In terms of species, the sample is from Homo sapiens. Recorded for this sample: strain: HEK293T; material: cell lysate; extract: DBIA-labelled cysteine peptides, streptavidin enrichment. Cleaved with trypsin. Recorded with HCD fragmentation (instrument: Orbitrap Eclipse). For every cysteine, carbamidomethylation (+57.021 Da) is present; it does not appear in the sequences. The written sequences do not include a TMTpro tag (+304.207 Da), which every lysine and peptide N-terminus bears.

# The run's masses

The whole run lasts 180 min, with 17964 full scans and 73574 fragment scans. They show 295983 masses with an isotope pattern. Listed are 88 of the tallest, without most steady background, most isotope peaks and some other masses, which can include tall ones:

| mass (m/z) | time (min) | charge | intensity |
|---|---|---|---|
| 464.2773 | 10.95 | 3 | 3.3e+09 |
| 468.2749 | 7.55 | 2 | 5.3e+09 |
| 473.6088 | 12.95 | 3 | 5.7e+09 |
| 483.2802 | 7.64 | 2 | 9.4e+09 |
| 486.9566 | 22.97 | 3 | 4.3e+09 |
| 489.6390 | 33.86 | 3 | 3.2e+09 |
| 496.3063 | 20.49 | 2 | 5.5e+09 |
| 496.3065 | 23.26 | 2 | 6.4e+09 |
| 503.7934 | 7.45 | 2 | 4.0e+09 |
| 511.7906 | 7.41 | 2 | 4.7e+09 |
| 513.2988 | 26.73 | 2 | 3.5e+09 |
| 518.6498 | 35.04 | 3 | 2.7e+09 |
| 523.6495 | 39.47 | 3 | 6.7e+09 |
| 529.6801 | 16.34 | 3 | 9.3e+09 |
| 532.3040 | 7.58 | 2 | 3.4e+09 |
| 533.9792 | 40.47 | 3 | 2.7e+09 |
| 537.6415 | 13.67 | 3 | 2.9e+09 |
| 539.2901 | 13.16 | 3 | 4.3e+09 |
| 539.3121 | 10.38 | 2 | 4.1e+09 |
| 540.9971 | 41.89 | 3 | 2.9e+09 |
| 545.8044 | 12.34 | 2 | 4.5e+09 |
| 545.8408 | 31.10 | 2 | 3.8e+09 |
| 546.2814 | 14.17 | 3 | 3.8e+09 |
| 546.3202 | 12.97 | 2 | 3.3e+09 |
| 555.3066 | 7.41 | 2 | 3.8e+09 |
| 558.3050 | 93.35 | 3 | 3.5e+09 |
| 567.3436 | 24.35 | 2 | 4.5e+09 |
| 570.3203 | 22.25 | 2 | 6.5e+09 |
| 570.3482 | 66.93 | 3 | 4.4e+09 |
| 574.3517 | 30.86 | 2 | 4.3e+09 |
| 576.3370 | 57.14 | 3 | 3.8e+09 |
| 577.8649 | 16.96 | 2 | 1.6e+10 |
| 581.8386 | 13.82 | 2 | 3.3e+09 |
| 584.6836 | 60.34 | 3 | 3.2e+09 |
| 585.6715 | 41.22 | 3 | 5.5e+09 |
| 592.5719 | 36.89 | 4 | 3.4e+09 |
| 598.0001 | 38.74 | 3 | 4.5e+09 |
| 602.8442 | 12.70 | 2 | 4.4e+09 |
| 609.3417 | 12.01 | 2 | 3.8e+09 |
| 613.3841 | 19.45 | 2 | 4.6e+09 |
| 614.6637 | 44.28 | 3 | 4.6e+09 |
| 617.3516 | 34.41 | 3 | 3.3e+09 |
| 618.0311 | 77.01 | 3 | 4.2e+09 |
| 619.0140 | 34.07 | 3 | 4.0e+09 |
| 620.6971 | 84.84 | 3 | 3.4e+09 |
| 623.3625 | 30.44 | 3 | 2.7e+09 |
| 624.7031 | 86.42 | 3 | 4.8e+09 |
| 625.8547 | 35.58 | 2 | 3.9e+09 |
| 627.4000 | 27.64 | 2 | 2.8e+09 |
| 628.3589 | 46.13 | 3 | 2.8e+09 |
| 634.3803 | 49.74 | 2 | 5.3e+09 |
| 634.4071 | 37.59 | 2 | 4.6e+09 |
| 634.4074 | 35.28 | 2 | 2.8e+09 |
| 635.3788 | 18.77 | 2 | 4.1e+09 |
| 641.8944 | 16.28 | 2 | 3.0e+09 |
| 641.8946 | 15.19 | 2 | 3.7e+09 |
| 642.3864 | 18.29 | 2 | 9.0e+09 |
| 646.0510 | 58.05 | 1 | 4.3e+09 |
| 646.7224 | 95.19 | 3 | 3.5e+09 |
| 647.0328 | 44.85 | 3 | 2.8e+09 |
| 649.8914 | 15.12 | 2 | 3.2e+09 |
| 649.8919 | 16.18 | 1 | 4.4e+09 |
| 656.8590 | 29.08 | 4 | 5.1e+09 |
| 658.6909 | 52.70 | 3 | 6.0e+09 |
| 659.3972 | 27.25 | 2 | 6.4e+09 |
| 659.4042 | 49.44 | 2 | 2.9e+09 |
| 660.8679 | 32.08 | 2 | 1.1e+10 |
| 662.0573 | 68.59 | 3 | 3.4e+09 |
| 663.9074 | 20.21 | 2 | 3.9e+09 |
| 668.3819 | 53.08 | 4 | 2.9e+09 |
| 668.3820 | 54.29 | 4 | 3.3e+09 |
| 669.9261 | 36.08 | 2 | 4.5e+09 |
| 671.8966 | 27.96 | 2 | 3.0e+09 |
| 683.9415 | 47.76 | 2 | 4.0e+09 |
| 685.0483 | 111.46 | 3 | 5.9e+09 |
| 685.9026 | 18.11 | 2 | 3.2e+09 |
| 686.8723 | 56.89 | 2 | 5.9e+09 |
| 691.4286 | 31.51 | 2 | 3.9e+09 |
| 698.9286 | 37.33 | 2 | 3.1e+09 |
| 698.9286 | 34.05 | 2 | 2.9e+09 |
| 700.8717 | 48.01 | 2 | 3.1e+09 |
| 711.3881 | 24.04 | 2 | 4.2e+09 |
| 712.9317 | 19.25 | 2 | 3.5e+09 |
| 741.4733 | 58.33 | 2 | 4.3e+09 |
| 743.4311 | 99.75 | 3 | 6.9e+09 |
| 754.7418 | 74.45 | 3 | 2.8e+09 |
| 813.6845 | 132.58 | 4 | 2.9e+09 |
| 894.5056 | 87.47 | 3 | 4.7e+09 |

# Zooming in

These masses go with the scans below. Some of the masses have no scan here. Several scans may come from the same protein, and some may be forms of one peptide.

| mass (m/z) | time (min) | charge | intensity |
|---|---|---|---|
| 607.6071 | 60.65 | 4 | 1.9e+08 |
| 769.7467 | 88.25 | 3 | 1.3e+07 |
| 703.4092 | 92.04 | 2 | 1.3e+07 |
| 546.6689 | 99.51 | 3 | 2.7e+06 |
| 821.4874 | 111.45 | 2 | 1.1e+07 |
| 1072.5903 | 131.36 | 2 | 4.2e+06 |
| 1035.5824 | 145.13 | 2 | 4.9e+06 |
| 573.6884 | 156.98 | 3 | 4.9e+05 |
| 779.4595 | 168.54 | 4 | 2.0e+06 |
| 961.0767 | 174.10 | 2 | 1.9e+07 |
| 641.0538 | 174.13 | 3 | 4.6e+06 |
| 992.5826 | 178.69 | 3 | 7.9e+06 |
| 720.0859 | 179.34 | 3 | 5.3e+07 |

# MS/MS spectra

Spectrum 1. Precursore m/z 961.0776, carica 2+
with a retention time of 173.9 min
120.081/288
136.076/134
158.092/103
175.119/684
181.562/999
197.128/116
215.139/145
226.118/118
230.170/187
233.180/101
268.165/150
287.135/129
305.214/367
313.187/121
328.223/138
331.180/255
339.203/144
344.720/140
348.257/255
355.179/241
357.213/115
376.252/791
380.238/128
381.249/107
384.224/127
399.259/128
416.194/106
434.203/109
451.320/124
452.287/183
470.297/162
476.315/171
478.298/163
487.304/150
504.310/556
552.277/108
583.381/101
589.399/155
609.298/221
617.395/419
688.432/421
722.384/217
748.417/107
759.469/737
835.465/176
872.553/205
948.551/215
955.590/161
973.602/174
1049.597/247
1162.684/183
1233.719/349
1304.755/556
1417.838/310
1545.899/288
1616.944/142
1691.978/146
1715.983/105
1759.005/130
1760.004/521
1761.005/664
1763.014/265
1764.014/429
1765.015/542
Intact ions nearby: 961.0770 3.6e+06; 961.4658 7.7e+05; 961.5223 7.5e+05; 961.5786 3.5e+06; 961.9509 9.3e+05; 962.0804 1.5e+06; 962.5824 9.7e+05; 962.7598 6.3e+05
Annotation: 175.119 (y1+), 552.277 (y4+), 609.298 (y5+), 722.384 (y6+), 835.465 (y7+), 948.551 (y8+), 1049.597 (y9+), 1162.684 (y10+), 1233.719 (y11+), 1304.755 (y12+), 1417.838 (y13+), 1545.899 (y14+), 376.252 (b1+), 504.310 (b2+), 617.395 (b3+), 688.432 (b4+), 759.469 (b5+), 872.553 (b6+), 973.602 (b7+), 158.092 (y1-NH3+), 287.135 (y2-NH3+), 434.203 (y3-NH3+), 955.590 (b7-H2O+), 348.257 (a1+), 476.315 (a2+), 589.399 (a3+), 197.128 (int. IT-H2O), 215.139 (int. IT), 313.187 (int. QLA), 328.223 (int. ITL), 357.213 (int. AAIT), 384.224 (int. QLAA), 399.259 (int. AITL), 120.081 (immonium F), 305.214 (whole tag)
Assignment: AQLAAITLIIGTFER (99%)
Protein: Vacuolar protein sorting-associated protein 35 (VPS35, Q96QK1)

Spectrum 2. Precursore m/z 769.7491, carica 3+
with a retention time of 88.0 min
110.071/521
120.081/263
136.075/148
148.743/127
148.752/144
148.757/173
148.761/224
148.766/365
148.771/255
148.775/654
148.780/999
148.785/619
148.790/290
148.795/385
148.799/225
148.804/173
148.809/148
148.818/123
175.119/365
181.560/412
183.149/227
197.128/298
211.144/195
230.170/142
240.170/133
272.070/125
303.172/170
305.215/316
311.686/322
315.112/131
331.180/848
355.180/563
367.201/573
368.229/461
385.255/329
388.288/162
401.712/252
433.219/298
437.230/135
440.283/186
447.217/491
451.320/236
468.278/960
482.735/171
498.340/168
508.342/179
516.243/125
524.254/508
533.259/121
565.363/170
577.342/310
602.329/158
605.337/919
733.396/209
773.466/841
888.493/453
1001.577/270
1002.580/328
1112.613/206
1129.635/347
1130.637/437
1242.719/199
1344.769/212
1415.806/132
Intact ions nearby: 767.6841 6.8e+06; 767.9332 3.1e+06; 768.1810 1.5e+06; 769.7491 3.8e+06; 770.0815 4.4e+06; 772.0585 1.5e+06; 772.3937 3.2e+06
Annotation: 175.119 (y1+), 385.255 (y3+), 498.340 (y4+), 773.466 (y6+), 888.493 (y7+), 1001.577 (y8+), 1129.635 (y9+), 1242.719 (y10+), 468.278 (b1+), 605.337 (b2+), 303.172 (b2++), 733.396 (b3+), 367.201 (b3++), 447.217 (b4++), 482.735 (b5++), 533.259 (b6++), 368.229 (y3-NH3+), 1112.613 (y9-NH3+), 524.254 (b6-H2O++), 440.283 (a1+), 577.342 (a2+), 183.149 (int. LP-CO), 211.144 (int. LP), 110.071 (immonium H), 120.081 (immonium F), 136.075 (immonium Y), 305.215 (whole tag), 1002.580 (y8+ isotope), 1130.637 (y9+ isotope)
Assignment: YHQCATIQLDFQLPIR (99%)
Protein: Threonine--tRNA ligase 1, cytoplasmic (TARS1, P26639) (or a close relative)

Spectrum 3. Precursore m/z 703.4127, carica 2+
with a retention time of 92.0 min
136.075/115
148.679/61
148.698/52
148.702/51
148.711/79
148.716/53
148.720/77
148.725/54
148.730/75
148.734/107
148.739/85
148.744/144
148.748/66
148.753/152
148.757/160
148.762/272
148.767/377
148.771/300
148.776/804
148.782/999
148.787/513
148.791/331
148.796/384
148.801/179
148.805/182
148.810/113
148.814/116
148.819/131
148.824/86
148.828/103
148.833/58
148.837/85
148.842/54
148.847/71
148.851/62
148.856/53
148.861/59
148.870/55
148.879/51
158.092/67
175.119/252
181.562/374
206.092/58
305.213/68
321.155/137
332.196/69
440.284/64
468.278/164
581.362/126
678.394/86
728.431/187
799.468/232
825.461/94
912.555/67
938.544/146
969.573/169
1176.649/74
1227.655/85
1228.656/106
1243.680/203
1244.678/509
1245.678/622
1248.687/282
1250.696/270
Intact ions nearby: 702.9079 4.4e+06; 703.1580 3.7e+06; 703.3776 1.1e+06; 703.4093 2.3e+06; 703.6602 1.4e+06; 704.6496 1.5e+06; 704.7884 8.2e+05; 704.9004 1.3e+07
Annotation: 175.119 (y1+), 678.394 (y6+), 825.461 (y7+), 938.544 (y8+), 468.278 (b1+), 581.362 (b2+), 728.431 (b3+), 799.468 (b4+), 912.555 (b5+), 969.573 (b6+), 158.092 (y1-NH3+), 321.155 (y2-NH3+), 440.284 (a1+), 136.075 (immonium Y), 305.213 (whole tag)
Assignment: YLFALGVYR (99%)
Protein: ER lumen protein-retaining receptor 1 (KDELR1, P24390)

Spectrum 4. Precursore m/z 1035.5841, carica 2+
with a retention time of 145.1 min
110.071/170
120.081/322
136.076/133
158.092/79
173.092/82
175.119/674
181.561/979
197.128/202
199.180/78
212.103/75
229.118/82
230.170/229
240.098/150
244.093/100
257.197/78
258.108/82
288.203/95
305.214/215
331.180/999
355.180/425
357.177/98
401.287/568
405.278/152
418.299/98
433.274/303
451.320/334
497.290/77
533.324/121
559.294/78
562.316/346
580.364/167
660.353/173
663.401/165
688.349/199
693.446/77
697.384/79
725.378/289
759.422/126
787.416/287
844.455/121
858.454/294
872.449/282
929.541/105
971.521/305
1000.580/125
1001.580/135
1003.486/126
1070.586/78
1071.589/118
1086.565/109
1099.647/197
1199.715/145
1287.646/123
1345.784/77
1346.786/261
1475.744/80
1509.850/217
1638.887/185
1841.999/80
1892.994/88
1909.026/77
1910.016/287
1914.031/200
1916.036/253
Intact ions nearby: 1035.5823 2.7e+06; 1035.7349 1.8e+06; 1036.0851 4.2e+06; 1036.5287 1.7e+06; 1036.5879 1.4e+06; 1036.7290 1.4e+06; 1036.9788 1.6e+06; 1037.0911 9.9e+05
Annotation: 175.119 (y1+), 288.203 (y2+), 401.287 (y3+), 929.541 (y8+), 1000.580 (y9+), 1099.647 (y10+), 1345.784 (y12+), 433.274 (b1+), 562.316 (b2+), 725.378 (b3+), 872.449 (b4+), 971.521 (b5+), 1070.586 (b6+), 158.092 (y1-NH3+), 405.278 (a1+), 697.384 (a3+), 844.455 (a4+), 357.177 (int. LQD), 120.081 (immonium F), 136.076 (immonium Y), 305.214 (whole tag), 1001.580 (y9+ isotope)
Assignment: QEYFVVAATLQDIIR (99%)
Protein: Glycogen phosphorylase, brain form (PYGB, P11216) (or a close relative)

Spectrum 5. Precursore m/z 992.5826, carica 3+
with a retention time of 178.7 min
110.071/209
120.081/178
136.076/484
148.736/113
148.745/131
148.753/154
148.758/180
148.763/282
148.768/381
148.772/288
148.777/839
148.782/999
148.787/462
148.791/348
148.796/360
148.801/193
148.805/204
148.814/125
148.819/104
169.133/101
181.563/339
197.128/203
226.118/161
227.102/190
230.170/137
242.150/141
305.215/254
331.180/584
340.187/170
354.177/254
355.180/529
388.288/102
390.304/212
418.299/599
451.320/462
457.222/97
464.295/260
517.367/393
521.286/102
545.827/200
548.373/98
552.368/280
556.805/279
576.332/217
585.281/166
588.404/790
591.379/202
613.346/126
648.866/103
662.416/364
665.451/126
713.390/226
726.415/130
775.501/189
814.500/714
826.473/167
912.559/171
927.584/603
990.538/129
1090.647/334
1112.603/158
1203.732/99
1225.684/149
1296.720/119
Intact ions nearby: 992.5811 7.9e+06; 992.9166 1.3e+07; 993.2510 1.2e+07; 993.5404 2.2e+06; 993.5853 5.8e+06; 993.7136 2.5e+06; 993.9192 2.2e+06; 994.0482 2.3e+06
Annotation: 451.320 (y1+), 726.415 (y4+), 418.299 (b1+), 517.367 (b2+), 588.404 (b3+), 814.500 (b5+), 927.584 (b6+), 1090.647 (b7+), 1203.732 (b8+), 591.379 (y3-CH4SO+), 662.416 (y4-CH4SO+), 775.501 (y5-CH4SO+), 912.559 (y6-CH4SO+), 390.304 (a1+), 242.150 (int. GAI), 340.187 (int. PEL), 110.071 (immonium H), 136.076 (immonium Y), 305.215 (whole tag)
Assignment: IVAPELYIAVGISGAIQHLAGM[Oxidation]K (90%)
Protein: Electron transfer flavoprotein subunit alpha, mitochondrial (ETFA, P13804)

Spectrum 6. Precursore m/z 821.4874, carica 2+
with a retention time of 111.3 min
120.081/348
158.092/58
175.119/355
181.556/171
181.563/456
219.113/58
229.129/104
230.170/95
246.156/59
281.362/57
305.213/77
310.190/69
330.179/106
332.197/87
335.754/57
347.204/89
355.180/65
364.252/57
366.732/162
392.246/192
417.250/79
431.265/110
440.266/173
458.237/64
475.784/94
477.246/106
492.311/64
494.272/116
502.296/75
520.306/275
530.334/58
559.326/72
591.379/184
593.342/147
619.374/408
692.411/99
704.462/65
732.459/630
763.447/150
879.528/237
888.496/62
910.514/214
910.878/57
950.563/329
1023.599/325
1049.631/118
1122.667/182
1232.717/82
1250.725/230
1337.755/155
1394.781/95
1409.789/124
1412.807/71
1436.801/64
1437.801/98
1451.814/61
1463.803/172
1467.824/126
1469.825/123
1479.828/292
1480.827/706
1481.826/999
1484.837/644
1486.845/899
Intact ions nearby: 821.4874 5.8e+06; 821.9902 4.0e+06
Annotation: 175.119 (y1+), 246.156 (y2+), 347.204 (y3+), 494.272 (y4+), 593.342 (y5+), 692.411 (y6+), 763.447 (y7+), 910.514 (y8+), 1023.599 (y9+), 1122.667 (y10+), 1250.725 (y11+), 392.246 (b1+), 520.306 (b2+), 619.374 (b3+), 732.459 (b4+), 879.528 (b5+), 950.563 (b6+), 1049.631 (b7+), 158.092 (y1-NH3+), 229.129 (y2-NH3+), 330.179 (y3-NH3+), 477.246 (y4-NH3+), 1232.717 (y11-H2O+), 502.296 (b2-H2O+), 364.252 (a1+), 492.311 (a2+), 591.379 (a3+), 704.462 (a4+), 219.113 (int. FA), 332.197 (int. LFA), 417.250 (int. FAVV), 431.265 (int. VLFA), 120.081 (immonium F), 305.213 (whole tag)
Assignment: SQVLFAVVFTAR (99%)
Protein: ER lumen protein-retaining receptor 1 (KDELR1, P24390)

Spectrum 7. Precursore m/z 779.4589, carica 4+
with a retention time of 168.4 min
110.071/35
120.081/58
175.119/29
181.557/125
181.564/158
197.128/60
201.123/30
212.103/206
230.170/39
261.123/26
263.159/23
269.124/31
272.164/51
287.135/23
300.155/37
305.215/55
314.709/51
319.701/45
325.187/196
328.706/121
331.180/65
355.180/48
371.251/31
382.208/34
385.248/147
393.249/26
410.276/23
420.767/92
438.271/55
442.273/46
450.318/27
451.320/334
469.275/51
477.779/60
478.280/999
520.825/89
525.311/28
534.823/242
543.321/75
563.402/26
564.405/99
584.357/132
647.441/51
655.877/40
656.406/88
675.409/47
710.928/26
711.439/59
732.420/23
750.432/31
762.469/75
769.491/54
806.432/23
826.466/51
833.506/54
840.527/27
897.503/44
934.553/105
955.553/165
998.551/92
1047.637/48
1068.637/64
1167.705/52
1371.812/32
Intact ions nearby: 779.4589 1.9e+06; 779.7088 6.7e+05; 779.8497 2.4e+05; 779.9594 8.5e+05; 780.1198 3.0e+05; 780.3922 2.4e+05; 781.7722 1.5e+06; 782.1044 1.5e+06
Annotation: 451.320 (y1+), 564.405 (y2+), 711.439 (y3+), 826.466 (y4+), 897.503 (y5+), 998.551 (y6+), 442.273 (b1+), 543.321 (b2+), 272.164 (b2++), 656.406 (b3+), 328.706 (b3++), 769.491 (b4+), 385.248 (b4++), 840.527 (b5+), 420.767 (b5++), 955.553 (b6+), 478.280 (b6++), 1068.637 (b7+), 534.823 (b7++), 1167.705 (b8+), 584.357 (b8++), 647.441 (y3-CH4SO+), 762.469 (y4-CH4SO+), 833.506 (y5-CH4SO+), 934.553 (y6-CH4SO+), 1047.637 (y7-CH4SO+), 1371.812 (y10-CH4SO+), 525.311 (b2-H2O+), 263.159 (b2-H2O++), 319.701 (b3-H2O++), 469.275 (b6-H2O++), 675.409 (b10-H2O++), 710.928 (b11-H2O++), 201.123 (int. IS), 212.103 (int. PN), 287.135 (int. SAAG), 300.155 (int. LAD), 325.187 (int. IPN), 382.208 (int. GIPN), 438.271 (int. IPNL), 110.071 (immonium H), 305.215 (whole tag)
Assignment: HTILADIVISAAGIPNLITADM[Oxidation]IK (99%)
Protein: Bifunctional methylenetetrahydrofolate dehydrogenase/cyclohydrolase, mitochondrial (MTHFD2, P13995)

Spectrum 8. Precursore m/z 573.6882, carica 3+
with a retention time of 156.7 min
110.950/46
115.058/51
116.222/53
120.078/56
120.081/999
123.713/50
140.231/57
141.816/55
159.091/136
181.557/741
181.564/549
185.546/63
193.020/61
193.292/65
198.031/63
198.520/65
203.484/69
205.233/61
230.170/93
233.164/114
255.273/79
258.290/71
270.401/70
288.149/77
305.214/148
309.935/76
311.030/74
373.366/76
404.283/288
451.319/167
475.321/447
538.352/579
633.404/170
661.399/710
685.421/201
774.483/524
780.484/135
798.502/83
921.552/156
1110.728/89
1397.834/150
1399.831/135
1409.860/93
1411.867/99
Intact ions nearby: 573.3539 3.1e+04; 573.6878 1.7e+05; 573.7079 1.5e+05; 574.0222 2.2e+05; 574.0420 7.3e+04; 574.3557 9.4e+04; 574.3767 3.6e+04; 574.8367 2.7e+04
Annotation: 451.319 (y1+), 538.352 (y2+), 685.421 (y3+), 798.502 (y4+), 404.283 (b1+), 475.321 (b2+), 661.399 (b3+), 774.483 (b4+), 921.552 (b5+), 633.404 (a3+), 120.081 (immonium F), 159.091 (immonium W), 305.214 (whole tag)
Assignment: VAWLFLFSK (99%)
Protein: Very long chain fatty acid elongase 1 (ELOVL1, Q9BW60)

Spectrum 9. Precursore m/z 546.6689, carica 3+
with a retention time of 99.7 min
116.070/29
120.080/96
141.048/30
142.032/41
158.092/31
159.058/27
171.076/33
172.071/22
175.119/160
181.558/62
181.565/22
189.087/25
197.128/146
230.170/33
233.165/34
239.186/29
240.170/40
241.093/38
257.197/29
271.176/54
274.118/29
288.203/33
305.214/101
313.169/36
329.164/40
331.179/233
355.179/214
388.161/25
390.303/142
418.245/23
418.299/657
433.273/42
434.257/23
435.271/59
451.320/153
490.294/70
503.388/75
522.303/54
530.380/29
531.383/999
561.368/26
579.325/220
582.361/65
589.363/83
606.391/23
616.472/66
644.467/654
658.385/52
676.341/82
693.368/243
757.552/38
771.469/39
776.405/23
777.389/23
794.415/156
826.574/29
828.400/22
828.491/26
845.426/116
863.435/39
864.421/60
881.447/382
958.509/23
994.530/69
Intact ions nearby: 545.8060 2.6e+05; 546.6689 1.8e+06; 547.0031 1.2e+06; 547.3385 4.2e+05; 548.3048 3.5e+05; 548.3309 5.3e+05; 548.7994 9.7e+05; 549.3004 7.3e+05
Annotation: 175.119 (y1+), 288.203 (y2+), 435.271 (y3+), 522.303 (y4+), 579.325 (y5+), 693.368 (y6+), 794.415 (y7+), 881.447 (y8+), 994.530 (y9+), 418.299 (b1+), 531.383 (b2+), 644.467 (b3+), 757.552 (b4+), 158.092 (y1-NH3+), 271.176 (y2-NH3+), 418.245 (y3-NH3+), 676.341 (y6-NH3+), 776.405 (y7-H2O+), 777.389 (y7-NH3+), 863.435 (y8-H2O+), 864.421 (y8-NH3+), 826.574 (b5-H2O+), 390.303 (a1+), 503.388 (a2+), 616.472 (a3+), 171.076 (int. ST-H2O), 172.071 (int. NG), 189.087 (int. ST), 120.080 (immonium F), 305.214 (whole tag)
Assignment: LILISTNGSFIR (99%)
Protein: WD repeat-containing protein 82 (WDR82, Q6UXN9)

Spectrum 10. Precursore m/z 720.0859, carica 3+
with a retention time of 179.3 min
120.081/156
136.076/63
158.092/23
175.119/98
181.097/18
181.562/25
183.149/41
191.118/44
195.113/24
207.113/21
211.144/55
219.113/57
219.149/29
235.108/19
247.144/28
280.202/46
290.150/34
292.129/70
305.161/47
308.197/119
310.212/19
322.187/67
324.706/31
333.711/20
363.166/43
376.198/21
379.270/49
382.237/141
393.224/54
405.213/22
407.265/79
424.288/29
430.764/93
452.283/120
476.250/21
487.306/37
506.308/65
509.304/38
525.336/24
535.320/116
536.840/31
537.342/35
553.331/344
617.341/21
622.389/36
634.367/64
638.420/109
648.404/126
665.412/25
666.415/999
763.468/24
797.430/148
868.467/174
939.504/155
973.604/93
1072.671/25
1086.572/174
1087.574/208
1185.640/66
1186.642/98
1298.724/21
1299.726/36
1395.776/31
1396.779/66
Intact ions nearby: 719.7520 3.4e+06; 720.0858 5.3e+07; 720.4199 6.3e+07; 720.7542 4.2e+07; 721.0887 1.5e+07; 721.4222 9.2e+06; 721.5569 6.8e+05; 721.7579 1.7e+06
Annotation: 175.119 (y1+), 322.187 (y2+), 393.224 (y3+), 506.308 (y4+), 634.367 (y5+), 797.430 (y6+), 868.467 (y7+), 939.504 (y8+), 1086.572 (y9+), 1185.640 (y10+), 1298.724 (y11+), 1395.776 (y12+), 452.283 (b1+), 553.331 (b2+), 666.415 (b3+), 763.468 (b4+), 973.604 (b6+), 1072.671 (b7+), 158.092 (y1-NH3+), 305.161 (y2-NH3+), 376.198 (y3-NH3+), 617.341 (y5-NH3+), 535.320 (b2-H2O+), 648.404 (b3-H2O+), 424.288 (a1+), 525.336 (a2+), 638.420 (a3+), 183.149 (int. LP-CO), 191.118 (int. FA-CO), 195.113 (int. PP), 207.113 (int. AY-CO), 211.144 (int. LP), 219.113 (int. FA), 219.149 (int. VF-CO), 235.108 (int. AY), 247.144 (int. VF), 290.150 (int. FAA), 292.129 (int. YQ), 308.197 (int. LPP), 310.212 (int. PLV), 363.166 (int. AYQ), 405.213 (int. YQL), 407.265 (int. PPLV), 476.250 (int. AYQL), 120.081 (immonium F), 136.076 (immonium Y), 1087.574 (y9+ isotope)
Assignment: FTLPPLVFAAYQLAFR (99%)
Protein: Vacuolar protein sorting-associated protein 35 (VPS35, Q96QK1)

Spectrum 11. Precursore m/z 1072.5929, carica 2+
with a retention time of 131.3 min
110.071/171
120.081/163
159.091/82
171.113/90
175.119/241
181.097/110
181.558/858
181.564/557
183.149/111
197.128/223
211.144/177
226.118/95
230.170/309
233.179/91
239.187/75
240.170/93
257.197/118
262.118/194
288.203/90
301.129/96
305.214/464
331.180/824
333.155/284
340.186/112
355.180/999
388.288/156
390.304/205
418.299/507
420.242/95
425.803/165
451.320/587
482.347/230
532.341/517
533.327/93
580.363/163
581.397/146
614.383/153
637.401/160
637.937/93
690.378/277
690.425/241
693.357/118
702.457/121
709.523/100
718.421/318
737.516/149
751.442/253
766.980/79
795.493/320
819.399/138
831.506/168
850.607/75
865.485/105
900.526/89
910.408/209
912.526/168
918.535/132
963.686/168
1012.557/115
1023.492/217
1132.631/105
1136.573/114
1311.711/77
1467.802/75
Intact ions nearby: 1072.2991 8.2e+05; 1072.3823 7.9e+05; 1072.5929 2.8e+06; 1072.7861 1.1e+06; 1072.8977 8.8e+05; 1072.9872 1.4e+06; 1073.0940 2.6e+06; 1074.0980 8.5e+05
Annotation: 451.320 (y1+), 637.401 (y2+), 751.442 (y3+), 865.485 (y4+), 1012.557 (y5+), 418.299 (b1+), 532.341 (b2+), 718.421 (b3+), 831.506 (b4+), 918.535 (b5+), 1132.631 (b7+), 900.526 (b5-H2O+), 390.304 (a1+), 690.425 (a3+), 120.081 (immonium F), 159.091 (immonium W), 305.214 (whole tag)
Assignment: LNWLSVDFNNWK (99%)
Protein: Prostaglandin E synthase 3 (PTGES3, Q15185)

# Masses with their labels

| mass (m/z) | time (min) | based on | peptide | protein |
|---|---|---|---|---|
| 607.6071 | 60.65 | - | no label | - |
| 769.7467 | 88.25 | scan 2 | YHQCATIQLDFQLPIR | TARS1 (or a close relative) |
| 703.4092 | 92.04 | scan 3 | YLFALGVYR | KDELR1 |
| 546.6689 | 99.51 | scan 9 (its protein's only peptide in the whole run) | LILISTNGSFIR | WDR82 (rests on one peptide) |
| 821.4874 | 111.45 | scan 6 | SQVLFAVVFTAR | KDELR1 |
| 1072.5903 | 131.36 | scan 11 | LNWLSVDFNNWK | PTGES3 |
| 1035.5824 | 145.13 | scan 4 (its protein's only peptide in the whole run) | QEYFVVAATLQDIIR | PYGB (or a close relative) (rests on one peptide) |
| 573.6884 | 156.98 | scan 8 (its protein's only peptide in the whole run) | VAWLFLFSK | ELOVL1 (rests on one peptide) |
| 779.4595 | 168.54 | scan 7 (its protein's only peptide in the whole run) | HTILADIVISAAGIPNLITADM[Oxidation]IK | MTHFD2 (rests on one peptide) |
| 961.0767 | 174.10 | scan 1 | AQLAAITLIIGTFER | VPS35 |
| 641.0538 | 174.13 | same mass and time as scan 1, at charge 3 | AQLAAITLIIGTFER | VPS35 |
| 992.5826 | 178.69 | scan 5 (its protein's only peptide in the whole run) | IVAPELYIAVGISGAIQHLAGM[Oxidation]K | ETFA (rests on one peptide) |
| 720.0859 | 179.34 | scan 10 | FTLPPLVFAAYQLAFR | VPS35 |

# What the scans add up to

- Scans 1 and 10: 2 peptides of Vacuolar protein sorting-associated protein 35 (VPS35, Q96QK1). These scans cover residues 527-542 and 623-637 of its 796 residues.
- Scans 3 and 6: 2 peptides of ER lumen protein-retaining receptor 1 (KDELR1, P24390). These scans cover residues 36-47 and 151-159 of its 212 residues.